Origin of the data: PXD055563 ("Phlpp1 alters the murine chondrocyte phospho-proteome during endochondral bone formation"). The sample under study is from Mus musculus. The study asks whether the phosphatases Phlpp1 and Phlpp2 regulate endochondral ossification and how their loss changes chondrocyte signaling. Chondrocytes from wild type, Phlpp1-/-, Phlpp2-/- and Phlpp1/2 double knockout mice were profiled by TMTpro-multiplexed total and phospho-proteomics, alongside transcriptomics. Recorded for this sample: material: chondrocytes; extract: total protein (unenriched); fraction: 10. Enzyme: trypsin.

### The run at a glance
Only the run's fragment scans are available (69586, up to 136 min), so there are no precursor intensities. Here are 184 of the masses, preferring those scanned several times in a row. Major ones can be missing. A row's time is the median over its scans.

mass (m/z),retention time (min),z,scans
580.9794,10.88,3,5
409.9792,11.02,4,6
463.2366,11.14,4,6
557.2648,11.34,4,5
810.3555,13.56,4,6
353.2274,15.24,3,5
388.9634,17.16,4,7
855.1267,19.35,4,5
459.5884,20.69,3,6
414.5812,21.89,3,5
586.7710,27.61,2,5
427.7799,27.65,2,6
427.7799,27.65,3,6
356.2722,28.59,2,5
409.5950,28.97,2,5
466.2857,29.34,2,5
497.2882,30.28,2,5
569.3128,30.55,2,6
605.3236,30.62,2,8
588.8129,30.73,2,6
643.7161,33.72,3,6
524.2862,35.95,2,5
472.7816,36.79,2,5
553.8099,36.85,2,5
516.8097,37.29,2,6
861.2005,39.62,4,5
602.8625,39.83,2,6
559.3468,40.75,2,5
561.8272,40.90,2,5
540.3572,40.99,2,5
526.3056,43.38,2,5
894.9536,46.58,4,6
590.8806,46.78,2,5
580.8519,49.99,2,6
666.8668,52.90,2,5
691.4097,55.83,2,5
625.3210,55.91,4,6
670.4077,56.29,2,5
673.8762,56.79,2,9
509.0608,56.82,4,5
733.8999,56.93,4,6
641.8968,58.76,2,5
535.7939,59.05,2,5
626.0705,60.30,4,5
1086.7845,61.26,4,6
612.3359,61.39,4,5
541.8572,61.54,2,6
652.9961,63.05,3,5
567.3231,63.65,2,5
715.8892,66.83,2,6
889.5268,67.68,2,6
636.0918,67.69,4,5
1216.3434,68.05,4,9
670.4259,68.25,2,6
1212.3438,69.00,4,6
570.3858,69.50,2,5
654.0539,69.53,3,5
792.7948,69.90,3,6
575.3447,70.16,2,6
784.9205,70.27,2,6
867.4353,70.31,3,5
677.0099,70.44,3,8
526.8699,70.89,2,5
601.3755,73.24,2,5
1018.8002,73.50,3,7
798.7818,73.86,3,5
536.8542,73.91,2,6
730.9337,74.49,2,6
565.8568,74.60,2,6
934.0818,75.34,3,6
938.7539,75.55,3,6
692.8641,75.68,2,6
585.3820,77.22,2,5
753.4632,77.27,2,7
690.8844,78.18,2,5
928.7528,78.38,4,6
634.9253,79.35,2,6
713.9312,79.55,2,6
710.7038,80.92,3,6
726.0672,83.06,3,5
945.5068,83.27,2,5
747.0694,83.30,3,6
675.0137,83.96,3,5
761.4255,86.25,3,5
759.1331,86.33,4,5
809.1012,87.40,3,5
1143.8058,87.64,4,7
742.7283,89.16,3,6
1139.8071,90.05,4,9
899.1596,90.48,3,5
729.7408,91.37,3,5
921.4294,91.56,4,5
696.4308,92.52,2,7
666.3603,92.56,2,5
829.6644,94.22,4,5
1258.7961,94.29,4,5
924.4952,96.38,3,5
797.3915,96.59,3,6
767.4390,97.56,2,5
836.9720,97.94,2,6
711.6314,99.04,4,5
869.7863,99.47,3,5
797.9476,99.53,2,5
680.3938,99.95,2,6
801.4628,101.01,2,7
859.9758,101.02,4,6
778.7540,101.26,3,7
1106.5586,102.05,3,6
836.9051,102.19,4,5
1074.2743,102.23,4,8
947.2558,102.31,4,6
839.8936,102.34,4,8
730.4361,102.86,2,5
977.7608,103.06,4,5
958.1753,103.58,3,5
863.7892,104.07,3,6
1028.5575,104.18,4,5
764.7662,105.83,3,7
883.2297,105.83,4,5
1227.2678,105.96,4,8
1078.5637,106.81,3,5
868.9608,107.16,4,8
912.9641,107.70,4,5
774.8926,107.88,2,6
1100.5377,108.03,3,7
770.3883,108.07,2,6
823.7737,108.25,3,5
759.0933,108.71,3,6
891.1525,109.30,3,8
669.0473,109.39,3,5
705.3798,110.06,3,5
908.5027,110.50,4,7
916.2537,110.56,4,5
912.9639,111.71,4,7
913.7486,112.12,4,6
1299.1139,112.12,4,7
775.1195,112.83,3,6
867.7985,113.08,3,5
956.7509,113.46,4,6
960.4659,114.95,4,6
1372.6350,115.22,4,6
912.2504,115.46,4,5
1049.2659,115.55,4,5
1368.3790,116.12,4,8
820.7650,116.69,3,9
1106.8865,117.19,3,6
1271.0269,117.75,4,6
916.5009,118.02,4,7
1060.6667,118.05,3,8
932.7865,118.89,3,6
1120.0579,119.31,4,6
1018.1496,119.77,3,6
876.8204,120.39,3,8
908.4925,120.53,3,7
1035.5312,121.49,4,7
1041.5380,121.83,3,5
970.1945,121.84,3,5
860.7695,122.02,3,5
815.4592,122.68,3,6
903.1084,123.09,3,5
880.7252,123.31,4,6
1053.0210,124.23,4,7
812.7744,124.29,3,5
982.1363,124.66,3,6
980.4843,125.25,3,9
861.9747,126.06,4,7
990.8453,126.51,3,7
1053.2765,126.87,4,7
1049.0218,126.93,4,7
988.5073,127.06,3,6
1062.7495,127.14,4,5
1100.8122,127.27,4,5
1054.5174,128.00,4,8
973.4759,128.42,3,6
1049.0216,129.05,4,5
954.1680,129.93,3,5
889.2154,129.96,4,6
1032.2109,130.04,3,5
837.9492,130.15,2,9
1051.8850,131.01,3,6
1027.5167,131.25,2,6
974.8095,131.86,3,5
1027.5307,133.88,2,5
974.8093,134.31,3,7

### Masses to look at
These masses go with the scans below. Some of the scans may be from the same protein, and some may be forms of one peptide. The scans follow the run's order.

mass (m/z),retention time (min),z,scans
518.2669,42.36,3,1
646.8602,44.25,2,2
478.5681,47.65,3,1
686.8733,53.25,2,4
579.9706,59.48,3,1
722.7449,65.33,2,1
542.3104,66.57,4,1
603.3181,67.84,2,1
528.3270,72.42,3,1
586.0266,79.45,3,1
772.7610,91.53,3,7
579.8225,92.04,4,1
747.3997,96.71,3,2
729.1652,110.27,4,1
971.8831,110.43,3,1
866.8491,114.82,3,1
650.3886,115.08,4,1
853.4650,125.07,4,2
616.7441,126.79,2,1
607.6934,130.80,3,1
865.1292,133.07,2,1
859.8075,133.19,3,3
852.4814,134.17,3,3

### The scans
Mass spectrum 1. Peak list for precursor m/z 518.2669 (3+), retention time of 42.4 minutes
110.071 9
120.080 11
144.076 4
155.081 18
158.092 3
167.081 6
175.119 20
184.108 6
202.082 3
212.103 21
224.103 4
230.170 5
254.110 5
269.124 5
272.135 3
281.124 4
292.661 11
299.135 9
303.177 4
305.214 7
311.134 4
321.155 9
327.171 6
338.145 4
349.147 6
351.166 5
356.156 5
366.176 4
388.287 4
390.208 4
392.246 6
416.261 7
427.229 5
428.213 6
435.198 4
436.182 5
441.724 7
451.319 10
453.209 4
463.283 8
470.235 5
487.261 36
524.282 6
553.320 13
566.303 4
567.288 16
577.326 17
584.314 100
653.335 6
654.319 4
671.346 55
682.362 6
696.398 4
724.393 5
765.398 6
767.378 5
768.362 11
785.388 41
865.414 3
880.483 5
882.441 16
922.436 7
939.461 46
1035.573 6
Ions assigned: {"175.119": "y1", "303.177": "y2", "416.261": "y3", "553.320": "y4", "682.362": "y5", "392.246": "b1", "463.283": "b2", "577.326": "b3", "724.393": "b4", "158.092": "y1-NH3", "765.398": "y6-CH4SO", "696.398": "a4", "110.071": "immonium H", "120.080": "immonium F", "305.214": "intact tag"}
First choice: [TMTpro]-SANFM[Oxidation]EHIQR, very strong
Source protein: E3 ubiquitin-protein ligase RNF114 (Rnf114, Q9ET26)

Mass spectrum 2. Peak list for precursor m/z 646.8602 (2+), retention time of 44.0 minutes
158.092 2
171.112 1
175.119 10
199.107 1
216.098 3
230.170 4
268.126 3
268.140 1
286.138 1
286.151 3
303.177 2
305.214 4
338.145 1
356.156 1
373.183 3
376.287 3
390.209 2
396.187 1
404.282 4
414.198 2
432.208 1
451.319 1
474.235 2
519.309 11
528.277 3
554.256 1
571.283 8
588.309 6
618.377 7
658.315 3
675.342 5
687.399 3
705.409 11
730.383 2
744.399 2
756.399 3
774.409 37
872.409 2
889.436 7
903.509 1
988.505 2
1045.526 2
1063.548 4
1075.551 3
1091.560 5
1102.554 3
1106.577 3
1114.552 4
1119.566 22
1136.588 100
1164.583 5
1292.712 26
Ions assigned: {"175.119": "y1", "303.177": "y2", "390.209": "y3", "588.309": "y5", "675.342": "y6", "774.409": "y7", "889.436": "y8", "404.282": "b1", "519.309": "b2", "618.377": "b3", "705.409": "b4", "903.509": "b6", "158.092": "y1-NH3", "286.151": "y2-NH3", "373.183": "y3-NH3", "474.235": "y4-NH3", "571.283": "y5-NH3", "658.315": "y6-NH3", "756.399": "y7-H2O", "872.409": "y8-NH3", "687.399": "b4-H2O", "376.287": "a1", "1292.712": "precursor", "286.138": "SPT internal", "414.198": "PTSQ internal", "305.214": "intact tag"}
First choice: [TMTpro]-VDVSPTSQR, very strong
Source protein: Aconitate hydratase, mitochondrial (Aco2, Q99KI0)

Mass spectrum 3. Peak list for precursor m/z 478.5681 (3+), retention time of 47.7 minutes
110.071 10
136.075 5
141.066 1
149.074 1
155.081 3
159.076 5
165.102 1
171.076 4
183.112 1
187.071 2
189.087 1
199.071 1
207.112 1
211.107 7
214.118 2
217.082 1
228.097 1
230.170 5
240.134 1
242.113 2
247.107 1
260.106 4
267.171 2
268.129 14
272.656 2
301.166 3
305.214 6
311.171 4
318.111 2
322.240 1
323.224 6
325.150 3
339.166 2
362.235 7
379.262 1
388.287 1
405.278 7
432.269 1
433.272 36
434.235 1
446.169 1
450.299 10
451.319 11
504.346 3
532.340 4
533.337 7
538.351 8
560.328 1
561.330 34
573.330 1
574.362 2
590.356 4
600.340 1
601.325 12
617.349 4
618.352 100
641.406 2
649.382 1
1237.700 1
Ions assigned: {"451.319": "y1", "538.351": "y2", "187.071": "b2", "318.111": "b3", "446.169": "b4", "649.382": "y3-H2O", "159.076": "a2", "136.075": "immonium Y", "305.214": "intact tag"}
First choice: DAMQYASESK[TMTpro], moderate
Source protein: Clathrin heavy chain 1 (Cltc, Q68FD5), if the peptide is right

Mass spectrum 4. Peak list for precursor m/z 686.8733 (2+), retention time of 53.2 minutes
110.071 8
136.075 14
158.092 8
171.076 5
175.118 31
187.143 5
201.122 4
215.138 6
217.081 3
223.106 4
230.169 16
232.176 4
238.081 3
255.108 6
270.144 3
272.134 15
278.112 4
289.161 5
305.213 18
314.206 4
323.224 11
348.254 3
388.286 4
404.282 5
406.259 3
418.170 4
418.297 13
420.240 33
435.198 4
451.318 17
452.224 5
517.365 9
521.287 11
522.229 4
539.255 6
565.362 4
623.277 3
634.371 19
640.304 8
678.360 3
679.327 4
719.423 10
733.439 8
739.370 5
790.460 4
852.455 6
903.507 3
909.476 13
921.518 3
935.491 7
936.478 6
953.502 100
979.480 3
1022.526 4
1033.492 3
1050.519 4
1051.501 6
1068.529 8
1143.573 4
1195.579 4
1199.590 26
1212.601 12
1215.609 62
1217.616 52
Ions assigned: {"175.118": "y1", "289.161": "y2", "452.224": "y3", "539.255": "y4", "640.304": "y5", "739.370": "y6", "852.455": "y7", "953.502": "y8", "420.240": "b1", "521.287": "b2", "634.371": "b3", "733.439": "b4", "921.518": "b6", "158.092": "y1-NH3", "272.134": "y2-NH3", "435.198": "y3-NH3", "522.229": "y4-NH3", "623.277": "y5-NH3", "935.491": "y8-H2O", "936.478": "y8-NH3", "903.507": "b6-H2O", "678.360": "precursor-NH3++", "187.143": "TI-CO internal", "201.122": "VT internal", "215.138": "TI internal", "278.112": "YN internal", "314.206": "TIV internal", "136.075": "immonium Y", "305.213": "intact tag"}
First choice: [TMTpro]-N[Deamidated]TIVTSYNR, very strong
Source protein: Aconitate hydratase, mitochondrial (Aco2, Q99KI0)

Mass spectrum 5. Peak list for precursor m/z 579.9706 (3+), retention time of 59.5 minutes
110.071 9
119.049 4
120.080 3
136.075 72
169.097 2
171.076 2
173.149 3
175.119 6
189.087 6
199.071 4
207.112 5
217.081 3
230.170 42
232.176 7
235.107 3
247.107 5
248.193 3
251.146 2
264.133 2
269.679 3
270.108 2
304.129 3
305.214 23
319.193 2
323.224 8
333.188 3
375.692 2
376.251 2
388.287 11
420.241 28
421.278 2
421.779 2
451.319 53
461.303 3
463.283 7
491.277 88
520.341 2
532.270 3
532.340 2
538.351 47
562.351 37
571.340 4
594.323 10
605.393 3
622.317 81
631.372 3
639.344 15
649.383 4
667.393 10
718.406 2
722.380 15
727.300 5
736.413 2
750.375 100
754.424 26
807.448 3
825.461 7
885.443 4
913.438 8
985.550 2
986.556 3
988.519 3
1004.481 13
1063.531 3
Ions assigned: {"451.319": "y1", "538.351": "y2", "269.679": "y2++", "667.393": "y3", "754.424": "y4", "825.461": "y5", "988.519": "y6", "420.241": "b1", "491.277": "b2", "622.317": "b3", "750.375": "b4", "913.438": "b5", "520.341": "y2-H2O", "649.383": "y3-H2O", "736.413": "y4-H2O", "807.448": "y5-H2O", "463.283": "a2", "594.323": "a3", "722.380": "a4", "885.443": "a5", "189.087": "SE-CO internal", "199.071": "SE-H2O internal", "207.112": "YA-CO internal", "217.081": "SE internal", "235.107": "YA internal", "136.075": "immonium Y", "305.214": "intact tag"}
First choice: [TMTpro]-DAMQYASESK[TMTpro], very strong
Source protein: Clathrin heavy chain 1 (Cltc, Q68FD5)

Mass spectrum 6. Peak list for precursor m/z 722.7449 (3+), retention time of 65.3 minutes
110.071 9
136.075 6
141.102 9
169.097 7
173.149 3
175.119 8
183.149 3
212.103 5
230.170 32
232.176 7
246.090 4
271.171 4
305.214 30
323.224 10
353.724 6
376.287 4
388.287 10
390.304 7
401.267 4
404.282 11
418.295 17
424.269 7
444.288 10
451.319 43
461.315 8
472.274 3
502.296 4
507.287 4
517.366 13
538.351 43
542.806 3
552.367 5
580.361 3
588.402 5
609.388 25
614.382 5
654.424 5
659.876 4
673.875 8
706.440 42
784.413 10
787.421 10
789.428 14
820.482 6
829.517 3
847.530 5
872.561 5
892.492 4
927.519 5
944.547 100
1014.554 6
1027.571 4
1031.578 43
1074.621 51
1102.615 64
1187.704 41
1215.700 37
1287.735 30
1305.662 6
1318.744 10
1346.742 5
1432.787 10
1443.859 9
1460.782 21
Ions assigned: {"451.319": "y1", "538.351": "y2", "609.388": "y3", "706.440": "y4", "353.724": "y4++", "820.482": "y5", "461.315": "b1", "829.517": "b5", "944.547": "b6", "1031.578": "b7", "1102.615": "b8", "1215.700": "b9", "1346.742": "b10", "673.875": "b10++", "1460.782": "b11", "271.171": "b2-NH3++", "654.424": "b3-NH3", "927.519": "b6-NH3", "1014.554": "b7-NH3", "507.287": "b7-H2O++", "542.806": "b8-H2O++", "1074.621": "a8", "1187.704": "a9", "1318.744": "a10", "1432.787": "a11", "141.102": "PA-CO internal", "169.097": "PA internal", "212.103": "NP internal", "246.090": "MN internal", "305.214": "intact tag"}
First choice: [TMTpro]-RPISADSAIMNPASK[TMTpro], very strong
Source protein: Clathrin heavy chain 1 (Cltc, Q68FD5)

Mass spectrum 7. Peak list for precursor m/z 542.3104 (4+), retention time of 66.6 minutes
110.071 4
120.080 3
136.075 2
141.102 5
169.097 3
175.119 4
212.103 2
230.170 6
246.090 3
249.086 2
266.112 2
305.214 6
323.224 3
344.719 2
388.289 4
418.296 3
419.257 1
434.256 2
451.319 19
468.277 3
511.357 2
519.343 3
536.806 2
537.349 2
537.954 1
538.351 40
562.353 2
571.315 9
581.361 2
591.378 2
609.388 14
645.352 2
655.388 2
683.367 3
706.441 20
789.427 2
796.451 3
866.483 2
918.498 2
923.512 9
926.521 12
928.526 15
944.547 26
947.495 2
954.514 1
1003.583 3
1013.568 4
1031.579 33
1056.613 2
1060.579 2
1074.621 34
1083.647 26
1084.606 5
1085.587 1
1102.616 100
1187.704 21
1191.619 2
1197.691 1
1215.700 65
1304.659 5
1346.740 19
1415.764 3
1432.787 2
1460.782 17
The same neutral mass as scan 6, at another charge. The peaks in common include scan 6's b8, b9, b10, b11, y1, y2, y3 and y4.
Ions assigned: {"451.319": "y1", "538.351": "y2", "609.388": "y3", "706.441": "y4", "944.547": "b6", "1031.579": "b7", "1102.616": "b8", "1215.700": "b9", "1346.740": "b10", "1460.782": "b11", "591.378": "y3-H2O", "344.719": "y4-H2O++", "1013.568": "b7-H2O", "1084.606": "b8-H2O", "1085.587": "b8-NH3", "1197.691": "b9-H2O", "1003.583": "a7", "1074.621": "a8", "1187.704": "a9", "1432.787": "a11", "141.102": "PA-CO internal", "169.097": "PA internal", "212.103": "NP internal", "246.090": "MN internal", "305.214": "intact tag"}
First choice: [TMTpro]-RPISADSAIMNPASK[TMTpro], very strong
Source protein: Clathrin heavy chain 1 (Cltc, Q68FD5)

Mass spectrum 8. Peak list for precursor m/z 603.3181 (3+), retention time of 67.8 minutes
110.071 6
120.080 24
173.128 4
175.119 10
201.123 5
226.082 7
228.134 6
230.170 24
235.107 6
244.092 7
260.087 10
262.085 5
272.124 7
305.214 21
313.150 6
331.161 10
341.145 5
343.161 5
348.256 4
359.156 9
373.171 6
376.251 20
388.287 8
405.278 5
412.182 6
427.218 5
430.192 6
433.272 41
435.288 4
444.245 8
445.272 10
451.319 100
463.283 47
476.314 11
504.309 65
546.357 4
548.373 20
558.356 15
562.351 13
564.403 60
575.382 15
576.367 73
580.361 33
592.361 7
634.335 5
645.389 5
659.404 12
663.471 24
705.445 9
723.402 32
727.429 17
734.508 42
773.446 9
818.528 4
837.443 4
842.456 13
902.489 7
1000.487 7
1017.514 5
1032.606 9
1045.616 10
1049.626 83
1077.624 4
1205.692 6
Ions assigned: {"451.319": "y1", "580.361": "y2", "727.429": "y3", "842.456": "y4", "376.251": "b1", "463.283": "b2", "576.367": "b3", "723.402": "b4", "837.443": "b5", "562.351": "y2-H2O", "445.272": "b2-H2O", "558.356": "b3-H2O", "659.404": "b4-CH4SO", "773.446": "b5-CH4SO", "902.489": "b6-CH4SO", "1017.514": "b7-CH4SO", "348.256": "a1", "435.288": "a2", "548.373": "a3", "173.128": "SL-CO internal", "201.123": "SL internal", "226.082": "NE-H2O internal", "244.092": "NE internal", "262.085": "M[Oxidation]N internal", "120.080": "immonium F", "305.214": "intact tag"}
First choice: [TMTpro]-ASLM[Oxidation]NEDFEK[TMTpro], very strong
Source protein: Protein kinase C and casein kinase substrate in neurons protein 2 (Pacsin2, Q9WVE8)

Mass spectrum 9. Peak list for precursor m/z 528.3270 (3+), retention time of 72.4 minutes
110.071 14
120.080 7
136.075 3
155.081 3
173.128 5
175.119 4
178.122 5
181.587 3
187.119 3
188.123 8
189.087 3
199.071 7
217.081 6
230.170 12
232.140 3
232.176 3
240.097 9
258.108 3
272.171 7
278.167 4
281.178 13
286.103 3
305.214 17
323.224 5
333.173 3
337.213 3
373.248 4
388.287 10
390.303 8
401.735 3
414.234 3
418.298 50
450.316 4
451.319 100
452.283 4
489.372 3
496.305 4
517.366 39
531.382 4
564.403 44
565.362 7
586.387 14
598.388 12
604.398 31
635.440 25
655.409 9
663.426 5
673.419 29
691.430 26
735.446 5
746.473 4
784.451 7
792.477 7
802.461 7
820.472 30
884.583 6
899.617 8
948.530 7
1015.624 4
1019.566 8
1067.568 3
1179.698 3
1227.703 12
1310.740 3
Ions assigned: {"451.319": "y1", "564.403": "y2", "635.440": "y3", "418.298": "b1", "517.366": "b2", "604.398": "b3", "691.430": "b4", "820.472": "b5", "948.530": "b6", "1019.566": "b7", "746.473": "y4-NH3", "586.387": "b3-H2O", "673.419": "b4-H2O", "802.461": "b5-H2O", "390.303": "a1", "489.372": "a2", "792.477": "a5", "189.087": "SE-CO internal", "199.071": "SE-H2O internal", "217.081": "SE internal", "240.097": "EQ-H2O internal", "258.108": "EQ internal", "305.214": "intact tag"}
First choice: [TMTpro]-LVSSEQALK[TMTpro], very strong
Source protein: Integrator complex subunit 11 (Ints11, Q9CWS4)

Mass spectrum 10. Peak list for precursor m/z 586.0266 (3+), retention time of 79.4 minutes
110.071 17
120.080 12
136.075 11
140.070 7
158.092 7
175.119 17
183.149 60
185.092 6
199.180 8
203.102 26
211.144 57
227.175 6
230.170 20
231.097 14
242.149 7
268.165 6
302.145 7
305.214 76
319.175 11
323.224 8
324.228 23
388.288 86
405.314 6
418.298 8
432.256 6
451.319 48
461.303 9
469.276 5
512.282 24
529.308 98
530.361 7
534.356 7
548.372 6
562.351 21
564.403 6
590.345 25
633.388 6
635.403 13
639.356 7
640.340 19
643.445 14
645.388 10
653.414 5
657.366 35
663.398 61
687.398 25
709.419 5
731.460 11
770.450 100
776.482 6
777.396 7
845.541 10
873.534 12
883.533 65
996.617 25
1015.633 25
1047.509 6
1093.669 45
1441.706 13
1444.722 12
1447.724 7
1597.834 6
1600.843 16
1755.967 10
Ions assigned: {"175.119": "y1", "319.175": "y3", "432.256": "y4", "529.308": "y5", "657.366": "y6", "770.450": "y7", "883.533": "y8", "996.617": "y9", "1093.669": "y10", "231.097": "b2", "663.398": "b3", "873.534": "b5", "158.092": "y1-NH3", "302.145": "y3-NH3", "512.282": "y5-NH3", "639.356": "y6-H2O", "640.340": "y6-NH3", "645.388": "b3-H2O", "203.102": "a2", "635.403": "a3", "845.541": "a5", "183.149": "PL-CO internal", "199.180": "LI-CO internal", "211.144": "PL internal", "227.175": "LI internal", "242.149": "LQ internal", "268.165": "PLG internal", "324.228": "PLI internal", "530.361": "K[TMTpro]P internal", "534.356": "EK[TMTpro]-CO internal", "562.351": "EK[TMTpro] internal", "643.445": "K[TMTpro]PL internal", "305.214": "intact tag"}
First choice: TEK[TMTpro]PLILQPLGSR, very strong
Source protein: CD2-associated protein (Cd2ap, Q9JLQ0)

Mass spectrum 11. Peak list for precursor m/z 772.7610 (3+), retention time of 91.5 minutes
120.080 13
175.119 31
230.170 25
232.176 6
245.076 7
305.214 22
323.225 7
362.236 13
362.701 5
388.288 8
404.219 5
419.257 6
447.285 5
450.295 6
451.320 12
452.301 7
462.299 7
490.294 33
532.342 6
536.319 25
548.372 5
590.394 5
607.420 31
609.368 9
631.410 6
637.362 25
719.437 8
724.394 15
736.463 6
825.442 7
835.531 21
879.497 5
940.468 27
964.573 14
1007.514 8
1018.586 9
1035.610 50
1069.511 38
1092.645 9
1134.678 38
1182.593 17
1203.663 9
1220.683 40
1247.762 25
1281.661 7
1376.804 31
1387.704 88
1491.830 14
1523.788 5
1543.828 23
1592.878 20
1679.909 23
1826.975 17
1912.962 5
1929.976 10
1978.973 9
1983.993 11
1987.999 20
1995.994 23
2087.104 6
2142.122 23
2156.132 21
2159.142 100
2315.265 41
Ions assigned: {"175.119": "y1", "607.420": "y2", "736.463": "y3", "835.531": "y4", "964.573": "y5", "1035.610": "y6", "1134.678": "y7", "1247.762": "y8", "1376.804": "y9", "1491.830": "y10", "1592.878": "y11", "1679.909": "y12", "1826.975": "y13", "362.236": "b1", "490.294": "b2", "637.362": "b3", "724.394": "b4", "825.442": "b5", "940.468": "b6", "1069.511": "b7", "1182.593": "b8", "1281.661": "b9", "590.394": "y2-NH3", "719.437": "y3-NH3", "1018.586": "y6-NH3", "462.299": "a2", "609.368": "a3", "245.076": "DE internal", "120.080": "immonium F", "305.214": "intact tag"}
First choice: [TMTpro]-GQFSTDELVAEVEK[TMTpro]R, very strong
Source protein: Clathrin heavy chain 1 (Cltc, Q68FD5)

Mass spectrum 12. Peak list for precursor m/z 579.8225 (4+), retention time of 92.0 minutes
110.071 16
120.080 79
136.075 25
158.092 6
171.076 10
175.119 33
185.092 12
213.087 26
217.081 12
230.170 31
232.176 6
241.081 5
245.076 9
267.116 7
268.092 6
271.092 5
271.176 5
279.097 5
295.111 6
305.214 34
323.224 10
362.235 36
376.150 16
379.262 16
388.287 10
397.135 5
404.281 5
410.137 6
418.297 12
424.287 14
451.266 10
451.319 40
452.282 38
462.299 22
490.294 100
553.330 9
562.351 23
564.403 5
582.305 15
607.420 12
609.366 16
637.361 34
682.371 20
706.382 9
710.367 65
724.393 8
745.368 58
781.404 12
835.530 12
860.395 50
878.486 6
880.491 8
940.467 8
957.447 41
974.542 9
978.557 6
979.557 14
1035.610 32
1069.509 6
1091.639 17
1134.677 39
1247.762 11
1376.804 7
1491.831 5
The same neutral mass as scan 11, in a different charge state. The peaks in common include scan 11's y1, y2, y4, y6, y7, y8, y9 and y10.
Ions assigned: {"175.119": "y1", "607.420": "y2", "835.530": "y4", "1035.610": "y6", "1134.677": "y7", "1247.762": "y8", "1376.804": "y9", "1491.831": "y10", "362.235": "b1", "490.294": "b2", "637.361": "b3", "724.393": "b4", "940.467": "b6", "1069.509": "b7", "158.092": "y1-NH3", "706.382": "b4-H2O", "462.299": "a2", "609.366": "a3", "120.080": "immonium F", "305.214": "intact tag"}
First choice: [TMTpro]-GQFSTDELVAEVEK[TMTpro]R, very strong
Source protein: Clathrin heavy chain 1 (Cltc, Q68FD5)

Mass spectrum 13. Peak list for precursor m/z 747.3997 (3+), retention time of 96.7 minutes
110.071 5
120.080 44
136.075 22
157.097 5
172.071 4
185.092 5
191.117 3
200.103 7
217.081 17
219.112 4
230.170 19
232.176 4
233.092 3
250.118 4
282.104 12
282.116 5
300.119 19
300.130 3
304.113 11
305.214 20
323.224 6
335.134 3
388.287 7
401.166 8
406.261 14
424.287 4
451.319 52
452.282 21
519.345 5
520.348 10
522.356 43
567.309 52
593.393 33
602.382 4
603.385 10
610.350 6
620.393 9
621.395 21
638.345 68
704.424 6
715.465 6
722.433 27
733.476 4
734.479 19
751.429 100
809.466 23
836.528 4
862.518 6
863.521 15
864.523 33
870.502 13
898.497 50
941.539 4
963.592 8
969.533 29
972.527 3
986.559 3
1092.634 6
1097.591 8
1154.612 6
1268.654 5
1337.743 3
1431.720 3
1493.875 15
Ions assigned: {"451.319": "y1", "522.356": "y2", "593.393": "y3", "722.433": "y4", "809.466": "y5", "972.527": "y6", "452.282": "b1", "567.309": "b2", "638.345": "b3", "751.429": "b4", "898.497": "b5", "969.533": "b6", "1097.591": "b7", "1154.612": "b8", "1268.654": "b9", "1431.720": "b10", "704.424": "y4-H2O", "424.287": "a1", "610.350": "a3", "870.502": "a5", "941.539": "a6", "172.071": "GN internal", "191.117": "FA-CO internal", "200.103": "AQ internal", "217.081": "SE internal", "219.112": "FA internal", "300.130": "QGN internal", "335.134": "GNY internal", "120.080": "immonium F", "136.075": "immonium Y", "305.214": "intact tag"}
First choice: [TMTpro]-FN[Deamidated]ALFAQGNYSEAAK[TMTpro], very strong
Source protein: Clathrin heavy chain 1 (Cltc, Q68FD5)

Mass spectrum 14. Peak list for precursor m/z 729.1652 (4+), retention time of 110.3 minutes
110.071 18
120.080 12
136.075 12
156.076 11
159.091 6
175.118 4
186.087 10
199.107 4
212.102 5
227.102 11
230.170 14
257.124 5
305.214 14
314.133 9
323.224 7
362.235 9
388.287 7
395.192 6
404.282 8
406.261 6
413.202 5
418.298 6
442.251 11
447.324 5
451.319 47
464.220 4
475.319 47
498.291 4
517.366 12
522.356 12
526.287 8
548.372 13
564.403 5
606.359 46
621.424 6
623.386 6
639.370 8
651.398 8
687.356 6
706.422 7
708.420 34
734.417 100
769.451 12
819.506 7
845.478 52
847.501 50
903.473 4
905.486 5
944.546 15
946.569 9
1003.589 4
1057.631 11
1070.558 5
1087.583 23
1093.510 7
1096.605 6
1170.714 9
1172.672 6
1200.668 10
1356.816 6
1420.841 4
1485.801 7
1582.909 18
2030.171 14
Ions assigned: {"451.319": "y1", "522.356": "y2", "651.398": "y3", "708.420": "y4", "845.478": "y5", "944.546": "y6", "1057.631": "y7", "1170.714": "y8", "1356.816": "y10", "1582.909": "y12", "362.235": "b1", "475.319": "b2", "606.359": "b3", "734.417": "b4", "847.501": "b5", "946.569": "b6", "1003.589": "b7", "447.324": "a2", "706.422": "a4", "819.506": "a5", "186.087": "GQ internal", "199.107": "EP-CO internal", "227.102": "EP internal", "257.124": "GQA internal", "314.133": "PES internal", "413.202": "PESV internal", "526.287": "PESVL internal", "639.370": "PESVLL internal", "110.071": "immonium H", "305.214": "intact tag"}
First choice: [TMTpro]-GIMQLVGQAEPESVLLVHGEAK[TMTpro], very strong
Source protein: Integrator complex subunit 11 (Ints11, Q9CWS4)

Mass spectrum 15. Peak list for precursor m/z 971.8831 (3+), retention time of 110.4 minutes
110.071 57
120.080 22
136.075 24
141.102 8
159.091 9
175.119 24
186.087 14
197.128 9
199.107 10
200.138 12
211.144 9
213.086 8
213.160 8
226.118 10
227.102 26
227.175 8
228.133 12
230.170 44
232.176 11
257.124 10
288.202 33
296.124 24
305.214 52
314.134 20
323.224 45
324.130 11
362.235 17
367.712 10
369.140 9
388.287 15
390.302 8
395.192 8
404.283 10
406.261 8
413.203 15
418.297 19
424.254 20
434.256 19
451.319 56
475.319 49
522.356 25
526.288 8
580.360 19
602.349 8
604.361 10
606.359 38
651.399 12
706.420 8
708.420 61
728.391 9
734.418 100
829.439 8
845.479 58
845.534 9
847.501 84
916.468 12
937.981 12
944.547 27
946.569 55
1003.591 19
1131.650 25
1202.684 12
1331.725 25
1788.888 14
Same neutral mass as scan 14, at another charge and at about the same time. Shared peaks include that scan's b6, b7, y1, y2, y3, y4, y5 and y6.
Ions assigned: {"451.319": "y1", "522.356": "y2", "651.399": "y3", "708.420": "y4", "845.479": "y5", "944.547": "y6", "362.235": "b1", "475.319": "b2", "606.359": "b3", "734.418": "b4", "847.501": "b5", "946.569": "b6", "1003.591": "b7", "1131.650": "b8", "1202.684": "b9", "1331.725": "b10", "706.420": "a4", "186.087": "GQ internal", "199.107": "EP-CO internal", "213.160": "LV internal", "227.102": "EP internal", "227.175": "LL internal", "257.124": "GQA internal", "296.124": "PES-H2O internal", "314.134": "PES internal", "324.130": "HGE internal", "413.203": "PESV internal", "526.288": "PESVL internal", "110.071": "immonium H", "305.214": "intact tag"}
First choice: [TMTpro]-GIMQLVGQAEPESVLLVHGEAK[TMTpro], very strong
Source protein: Integrator complex subunit 11 (Ints11, Q9CWS4)

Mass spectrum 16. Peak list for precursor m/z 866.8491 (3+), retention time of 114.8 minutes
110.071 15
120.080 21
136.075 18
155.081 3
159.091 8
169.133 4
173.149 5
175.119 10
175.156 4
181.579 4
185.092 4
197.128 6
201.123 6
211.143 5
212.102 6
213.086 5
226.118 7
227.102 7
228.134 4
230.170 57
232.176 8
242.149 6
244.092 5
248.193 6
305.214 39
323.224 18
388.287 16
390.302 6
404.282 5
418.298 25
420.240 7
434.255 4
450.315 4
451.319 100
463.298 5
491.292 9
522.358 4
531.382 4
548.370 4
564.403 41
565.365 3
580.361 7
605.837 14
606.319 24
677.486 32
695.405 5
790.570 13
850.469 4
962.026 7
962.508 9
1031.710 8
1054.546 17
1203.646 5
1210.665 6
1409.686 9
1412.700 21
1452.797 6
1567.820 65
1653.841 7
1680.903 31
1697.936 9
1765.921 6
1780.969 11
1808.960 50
Ions assigned: {"451.319": "y1", "564.403": "y2", "677.486": "y3", "790.570": "y4", "1031.710": "y6", "491.292": "b1", "606.319": "b2", "1210.665": "b5", "605.837": "b5++", "1452.797": "b7", "1567.820": "b8", "1680.903": "b9", "1808.960": "b10", "565.365": "y7-NH3++", "463.298": "a1", "1780.969": "a10", "242.149": "LQ internal", "159.091": "immonium W", "305.214": "intact tag"}
First choice: [TMTpro]-WDGK[TMTpro]DLEDLQILIK[TMTpro], very strong
Source protein: Aconitate hydratase, mitochondrial (Aco2, Q99KI0)

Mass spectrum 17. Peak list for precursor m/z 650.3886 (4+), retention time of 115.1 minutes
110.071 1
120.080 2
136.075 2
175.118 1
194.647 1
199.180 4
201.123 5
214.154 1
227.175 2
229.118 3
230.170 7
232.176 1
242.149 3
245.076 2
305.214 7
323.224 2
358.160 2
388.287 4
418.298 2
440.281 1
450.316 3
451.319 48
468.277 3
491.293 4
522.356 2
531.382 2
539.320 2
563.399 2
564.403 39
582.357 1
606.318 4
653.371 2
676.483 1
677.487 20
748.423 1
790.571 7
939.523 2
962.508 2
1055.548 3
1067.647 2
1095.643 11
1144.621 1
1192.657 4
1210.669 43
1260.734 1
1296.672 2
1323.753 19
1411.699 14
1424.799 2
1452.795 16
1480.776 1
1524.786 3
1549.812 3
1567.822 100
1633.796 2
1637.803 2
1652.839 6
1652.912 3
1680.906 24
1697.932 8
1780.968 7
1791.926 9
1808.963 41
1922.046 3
Same neutral mass as scan 16, in a different charge state and at about the same time. Shared peaks include scan 16's b7, b8, b9, b10, y1, y2, y3 and y4.
Ions assigned: {"451.319": "y1", "564.403": "y2", "677.487": "y3", "790.571": "y4", "491.293": "b1", "606.318": "b2", "1095.643": "b4", "1210.669": "b5", "1323.753": "b6", "1452.795": "b7", "1567.822": "b8", "1680.906": "b9", "1808.963": "b10", "1922.046": "b11", "539.320": "b4-H2O++", "1192.657": "b5-H2O", "653.371": "b6-H2O++", "1549.812": "b8-H2O", "1791.926": "b10-NH3", "1067.647": "a4", "1424.799": "a7", "1652.912": "a9", "1780.968": "a10", "199.180": "IL-CO internal", "201.123": "DL-CO internal", "214.154": "LQ-CO internal", "227.175": "IL internal", "229.118": "DL internal", "242.149": "LQ internal", "245.076": "ED internal", "358.160": "DLE internal", "305.214": "intact tag"}
First choice: [TMTpro]-WDGK[TMTpro]DLEDLQILIK[TMTpro], very strong
Source protein: Aconitate hydratase, mitochondrial (Aco2, Q99KI0)

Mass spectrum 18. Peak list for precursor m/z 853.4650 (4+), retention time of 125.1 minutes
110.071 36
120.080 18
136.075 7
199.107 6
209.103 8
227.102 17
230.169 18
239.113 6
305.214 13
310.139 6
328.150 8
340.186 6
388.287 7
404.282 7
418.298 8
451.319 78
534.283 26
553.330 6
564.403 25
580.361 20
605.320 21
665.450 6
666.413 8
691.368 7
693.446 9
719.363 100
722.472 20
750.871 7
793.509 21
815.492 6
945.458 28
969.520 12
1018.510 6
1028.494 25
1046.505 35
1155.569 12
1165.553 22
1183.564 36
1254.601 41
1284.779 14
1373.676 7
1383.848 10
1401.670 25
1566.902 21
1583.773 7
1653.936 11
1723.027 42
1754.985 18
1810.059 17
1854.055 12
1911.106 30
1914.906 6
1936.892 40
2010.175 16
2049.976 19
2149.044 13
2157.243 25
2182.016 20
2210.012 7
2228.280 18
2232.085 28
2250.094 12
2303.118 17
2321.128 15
Ions assigned: {"451.319": "y1", "564.403": "y2", "665.450": "y3", "722.472": "y4", "793.509": "y5", "1723.027": "y14", "1810.059": "y15", "1911.106": "y16", "2010.175": "y17", "2157.243": "y18", "2228.280": "y19", "534.283": "b2", "605.320": "b3", "719.363": "b4", "945.458": "b6", "1046.505": "b7", "1183.564": "b8", "1254.601": "b9", "1401.670": "b10", "750.871": "b11++", "1936.892": "b15", "2049.976": "b16", "2149.044": "b17", "2250.094": "b18", "2321.128": "b19", "1028.494": "b7-H2O", "1165.553": "b8-H2O", "1583.773": "b12-H2O", "2232.085": "b18-H2O", "2303.118": "b19-H2O", "691.368": "a4", "1018.510": "a7", "1155.569": "a8", "1373.676": "a10", "199.107": "PE-CO internal", "209.103": "HA internal", "227.102": "PE internal", "239.113": "TH internal", "310.139": "PET-H2O internal", "328.150": "PET internal", "110.071": "immonium H", "120.080": "immonium F", "305.214": "intact tag"}
First choice: [TMTpro]-NDANPETHAFVTSPEIVTALAIAGTLK[TMTpro] with a sodium ion in place of a proton (+21.982 Da); the site is not settled, strong
Source protein: Aconitate hydratase, mitochondrial (Aco2, Q99KI0)

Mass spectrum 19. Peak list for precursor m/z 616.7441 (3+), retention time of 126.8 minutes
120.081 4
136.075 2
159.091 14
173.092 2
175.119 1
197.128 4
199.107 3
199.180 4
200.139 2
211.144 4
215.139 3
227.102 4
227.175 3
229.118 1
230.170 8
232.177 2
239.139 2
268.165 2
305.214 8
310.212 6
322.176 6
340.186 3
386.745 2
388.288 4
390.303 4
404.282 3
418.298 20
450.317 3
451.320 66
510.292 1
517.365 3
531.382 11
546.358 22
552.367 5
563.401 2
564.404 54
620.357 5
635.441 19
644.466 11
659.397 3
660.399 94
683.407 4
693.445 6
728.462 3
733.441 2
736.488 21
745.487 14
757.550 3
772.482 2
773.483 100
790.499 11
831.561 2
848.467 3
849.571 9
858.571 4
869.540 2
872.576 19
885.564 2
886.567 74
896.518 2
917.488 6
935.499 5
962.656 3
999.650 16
Ions assigned: {"451.320": "y1", "564.404": "y2", "635.441": "y3", "736.488": "y4", "849.571": "y5", "962.656": "y6", "418.298": "b1", "546.358": "b2", "660.399": "b3", "773.483": "b4", "886.567": "b5", "999.650": "b6", "831.561": "y5-H2O", "869.540": "b5-NH3", "390.303": "a1", "745.487": "a4", "858.571": "a5", "173.092": "TA internal", "197.128": "LT-H2O internal", "199.180": "LL-CO internal", "215.139": "LT internal", "227.175": "LL internal", "305.214": "intact tag"}
First choice: [TMTpro]-LQNLLILTAIK[TMTpro], very strong
Source protein: Clathrin heavy chain 1 (Cltc, Q68FD5)

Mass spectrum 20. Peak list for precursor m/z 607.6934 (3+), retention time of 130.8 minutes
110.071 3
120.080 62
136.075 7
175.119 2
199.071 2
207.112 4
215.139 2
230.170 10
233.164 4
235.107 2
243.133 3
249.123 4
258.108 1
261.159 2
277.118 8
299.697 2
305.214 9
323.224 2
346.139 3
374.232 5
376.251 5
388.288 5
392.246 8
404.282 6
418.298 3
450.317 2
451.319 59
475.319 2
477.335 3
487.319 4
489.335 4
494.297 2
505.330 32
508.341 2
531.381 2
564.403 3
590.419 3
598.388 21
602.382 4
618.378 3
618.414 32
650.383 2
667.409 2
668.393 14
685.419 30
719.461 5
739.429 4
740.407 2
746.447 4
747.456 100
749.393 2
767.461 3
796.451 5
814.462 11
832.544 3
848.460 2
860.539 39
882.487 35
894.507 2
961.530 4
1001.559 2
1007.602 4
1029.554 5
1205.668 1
Ions assigned: {"451.319": "y1", "598.388": "y2", "299.697": "y2++", "685.419": "y3", "814.462": "y4", "961.530": "y5", "392.246": "b1", "505.330": "b2", "618.414": "b3", "747.456": "b4", "860.539": "b5", "1007.602": "b6", "667.409": "y3-H2O", "668.393": "y3-NH3", "796.451": "y4-H2O", "487.319": "b2-H2O", "1205.668": "b8-H2O", "477.335": "a2", "590.419": "a3", "719.461": "a4", "832.544": "a5", "207.112": "SF-CO internal", "215.139": "IE-CO internal", "233.164": "LF-CO internal", "235.107": "SF internal", "243.133": "IE internal", "249.123": "FE-CO internal", "261.159": "LF internal", "277.118": "FE internal", "120.080": "immonium F", "305.214": "intact tag"}
First choice: [TMTpro]-SLIELFESFK[TMTpro], very strong
Source protein: Clathrin heavy chain 1 (Cltc, Q68FD5)

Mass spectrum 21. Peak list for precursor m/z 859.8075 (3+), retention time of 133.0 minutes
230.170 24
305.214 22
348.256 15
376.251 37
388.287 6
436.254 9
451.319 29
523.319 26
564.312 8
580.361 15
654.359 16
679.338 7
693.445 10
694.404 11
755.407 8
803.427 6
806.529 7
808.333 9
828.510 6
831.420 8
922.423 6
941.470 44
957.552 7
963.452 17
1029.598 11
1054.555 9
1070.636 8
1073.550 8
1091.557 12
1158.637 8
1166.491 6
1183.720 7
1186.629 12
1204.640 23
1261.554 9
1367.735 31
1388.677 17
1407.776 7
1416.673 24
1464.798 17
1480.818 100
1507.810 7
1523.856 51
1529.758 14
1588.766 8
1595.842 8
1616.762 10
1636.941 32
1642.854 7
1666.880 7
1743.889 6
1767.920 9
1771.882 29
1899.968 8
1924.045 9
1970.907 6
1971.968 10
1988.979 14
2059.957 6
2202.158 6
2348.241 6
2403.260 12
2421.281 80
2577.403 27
Ions assigned: {"451.319": "y1", "580.361": "y2", "693.445": "y3", "806.529": "y4", "957.552": "y5", "1070.636": "y6", "1183.720": "y7", "1523.856": "y10", "1636.941": "y11", "1924.045": "y14", "2202.158": "y16", "376.251": "b1", "523.319": "b2", "654.359": "b3", "755.407": "b4", "941.470": "b6", "1054.555": "b7", "1771.882": "b13", "348.256": "a1", "1743.889": "a13", "2577.403": "precursor", "305.214": "intact tag"}
First choice: [TMTpro]-AFMTADLPNELIELLEK[TMTpro] with a sodium ion in place of a proton (+21.982 Da); the site is not settled, strong
Source protein: Clathrin heavy chain 1 (Cltc, Q68FD5)

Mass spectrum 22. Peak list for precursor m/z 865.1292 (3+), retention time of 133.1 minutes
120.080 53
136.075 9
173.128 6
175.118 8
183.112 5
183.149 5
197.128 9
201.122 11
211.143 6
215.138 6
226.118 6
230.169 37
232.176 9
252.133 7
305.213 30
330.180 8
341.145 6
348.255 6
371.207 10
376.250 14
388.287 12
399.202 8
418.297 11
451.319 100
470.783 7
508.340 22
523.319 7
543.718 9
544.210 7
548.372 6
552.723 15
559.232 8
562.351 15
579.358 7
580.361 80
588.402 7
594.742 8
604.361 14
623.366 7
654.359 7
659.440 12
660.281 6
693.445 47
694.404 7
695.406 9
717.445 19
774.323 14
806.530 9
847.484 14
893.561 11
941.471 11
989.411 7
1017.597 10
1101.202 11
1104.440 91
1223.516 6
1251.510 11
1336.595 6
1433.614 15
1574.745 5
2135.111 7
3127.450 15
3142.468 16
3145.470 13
Relative to scan 21, the neutral mass is about 15.97 Da heavier. The peaks in common include scan 21's b1, b2, b3, b6, y1, y2, y3 and y4.
Ions assigned: {"451.319": "y1", "580.361": "y2", "693.445": "y3", "806.530": "y4", "376.250": "b1", "523.319": "b2", "654.359": "b3", "941.471": "b6", "562.351": "y2-H2O", "348.255": "a1", "120.080": "immonium F", "305.213": "intact tag"}
First choice: [TMTpro]-AFMTADLPNELIELLEK[TMTpro] with a calcium ion in place of two protons (+37.947 Da) (unlocalised), strong
Source protein: Clathrin heavy chain 1 (Cltc, Q68FD5)

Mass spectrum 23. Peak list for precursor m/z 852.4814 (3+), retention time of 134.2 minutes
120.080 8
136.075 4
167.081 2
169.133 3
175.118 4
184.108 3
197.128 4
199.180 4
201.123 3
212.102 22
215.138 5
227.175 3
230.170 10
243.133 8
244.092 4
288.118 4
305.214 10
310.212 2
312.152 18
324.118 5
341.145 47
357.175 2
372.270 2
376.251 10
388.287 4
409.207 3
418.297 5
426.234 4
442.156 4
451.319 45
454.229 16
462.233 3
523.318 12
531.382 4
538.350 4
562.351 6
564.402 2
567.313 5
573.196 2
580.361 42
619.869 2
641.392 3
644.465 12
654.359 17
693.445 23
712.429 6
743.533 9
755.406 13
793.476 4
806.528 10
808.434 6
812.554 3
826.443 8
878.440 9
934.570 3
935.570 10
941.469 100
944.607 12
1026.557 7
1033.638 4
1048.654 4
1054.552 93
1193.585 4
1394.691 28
Against scan 21, this peptide measures about 21.98 Da lighter. Recurring here: scan 21's b3, b4, b6, b7, y1, y2, y3 and y4. Shifted by that mass: scan 21's y5 to 935.570, y6 to 1048.654.
Ions assigned: {"451.319": "y1", "580.361": "y2", "693.445": "y3", "806.528": "y4", "935.570": "y5", "1048.654": "y6", "376.251": "b1", "523.318": "b2", "654.359": "b3", "755.406": "b4", "826.443": "b5", "941.469": "b6", "1054.552": "b7", "1394.691": "b10", "562.351": "y2-H2O", "808.434": "b5-H2O", "1026.557": "a7", "184.108": "PN-CO internal", "199.180": "LI-CO internal", "212.102": "PN internal", "215.138": "EL-CO internal", "227.175": "LI internal", "243.133": "EL internal", "244.092": "NE internal", "288.118": "TAD internal", "341.145": "PNE internal", "357.175": "NEL internal", "454.229": "LPNE internal", "567.313": "PNELI internal", "120.080": "immonium F", "305.214": "intact tag"}
First choice: [TMTpro]-AFMTADLPNELIELLEK[TMTpro], very strong
Source protein: Clathrin heavy chain 1 (Cltc, Q68FD5)

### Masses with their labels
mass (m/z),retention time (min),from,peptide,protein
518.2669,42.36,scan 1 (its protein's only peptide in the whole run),[TMTpro]-SANFM[Oxidation]EHIQR,Rnf114 (rests on one peptide)
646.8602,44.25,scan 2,[TMTpro]-VDVSPTSQR,Aco2
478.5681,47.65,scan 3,DAMQYASESK[TMTpro] (uncertain),"Cltc, if the peptide is right"
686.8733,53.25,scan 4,[TMTpro]-N[Deamidated]TIVTSYNR,Aco2
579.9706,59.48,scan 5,[TMTpro]-DAMQYASESK[TMTpro],Cltc
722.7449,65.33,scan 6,[TMTpro]-RPISADSAIMNPASK[TMTpro],Cltc
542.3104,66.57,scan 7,[TMTpro]-RPISADSAIMNPASK[TMTpro],Cltc
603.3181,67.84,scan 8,[TMTpro]-ASLM[Oxidation]NEDFEK[TMTpro],Pacsin2
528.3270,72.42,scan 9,[TMTpro]-LVSSEQALK[TMTpro],Ints11
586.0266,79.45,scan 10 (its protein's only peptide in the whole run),TEK[TMTpro]PLILQPLGSR,Cd2ap (rests on one peptide)
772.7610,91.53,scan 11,[TMTpro]-GQFSTDELVAEVEK[TMTpro]R,Cltc
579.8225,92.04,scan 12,[TMTpro]-GQFSTDELVAEVEK[TMTpro]R,Cltc
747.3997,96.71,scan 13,[TMTpro]-FN[Deamidated]ALFAQGNYSEAAK[TMTpro],Cltc
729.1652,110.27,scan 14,[TMTpro]-GIMQLVGQAEPESVLLVHGEAK[TMTpro],Ints11
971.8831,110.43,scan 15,[TMTpro]-GIMQLVGQAEPESVLLVHGEAK[TMTpro],Ints11
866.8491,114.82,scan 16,[TMTpro]-WDGK[TMTpro]DLEDLQILIK[TMTpro],Aco2
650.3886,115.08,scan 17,[TMTpro]-WDGK[TMTpro]DLEDLQILIK[TMTpro],Aco2
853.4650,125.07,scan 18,[TMTpro]-NDANPETHAFVTSPEIVTALAIAGTLK[TMTpro] + a sodium ion in place of a proton (+21.982 Da) (site open),Aco2
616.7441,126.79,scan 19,[TMTpro]-LQNLLILTAIK[TMTpro],Cltc
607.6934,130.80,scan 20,[TMTpro]-SLIELFESFK[TMTpro],Cltc
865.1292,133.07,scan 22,[TMTpro]-AFMTADLPNELIELLEK[TMTpro] with a calcium ion in place of two protons (+37.947 Da); the site is not settled,Cltc
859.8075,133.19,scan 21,[TMTpro]-AFMTADLPNELIELLEK[TMTpro] + a sodium ion in place of a proton (+21.982 Da) (site open),Cltc
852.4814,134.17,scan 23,[TMTpro]-AFMTADLPNELIELLEK[TMTpro],Cltc

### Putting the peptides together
- Scans 2, 4, 16, 17 and 18: 4 peptides of Aconitate hydratase, mitochondrial (Aco2, Q99KI0). These scans cover residues 466-474, 480-506, 556-564 and 574-587 of its 780 residues.
- Scans 5, 6, 7, 11, 12, 13, 19, 20, 21, 22 and 23: 7 peptides of Clathrin heavy chain 1 (Cltc, Q68FD5). These scans cover residues 64-78, 368-382, 697-706, 838-852, 994-1010, 1024-1034 and 1536-1545 of its 1675 residues. Scan 3 may belong here too.
- Scans 9, 14 and 15: 2 peptides of Integrator complex subunit 11 (Ints11, Q9CWS4). These scans cover residues 397-418 and 492-500 of its 600 residues.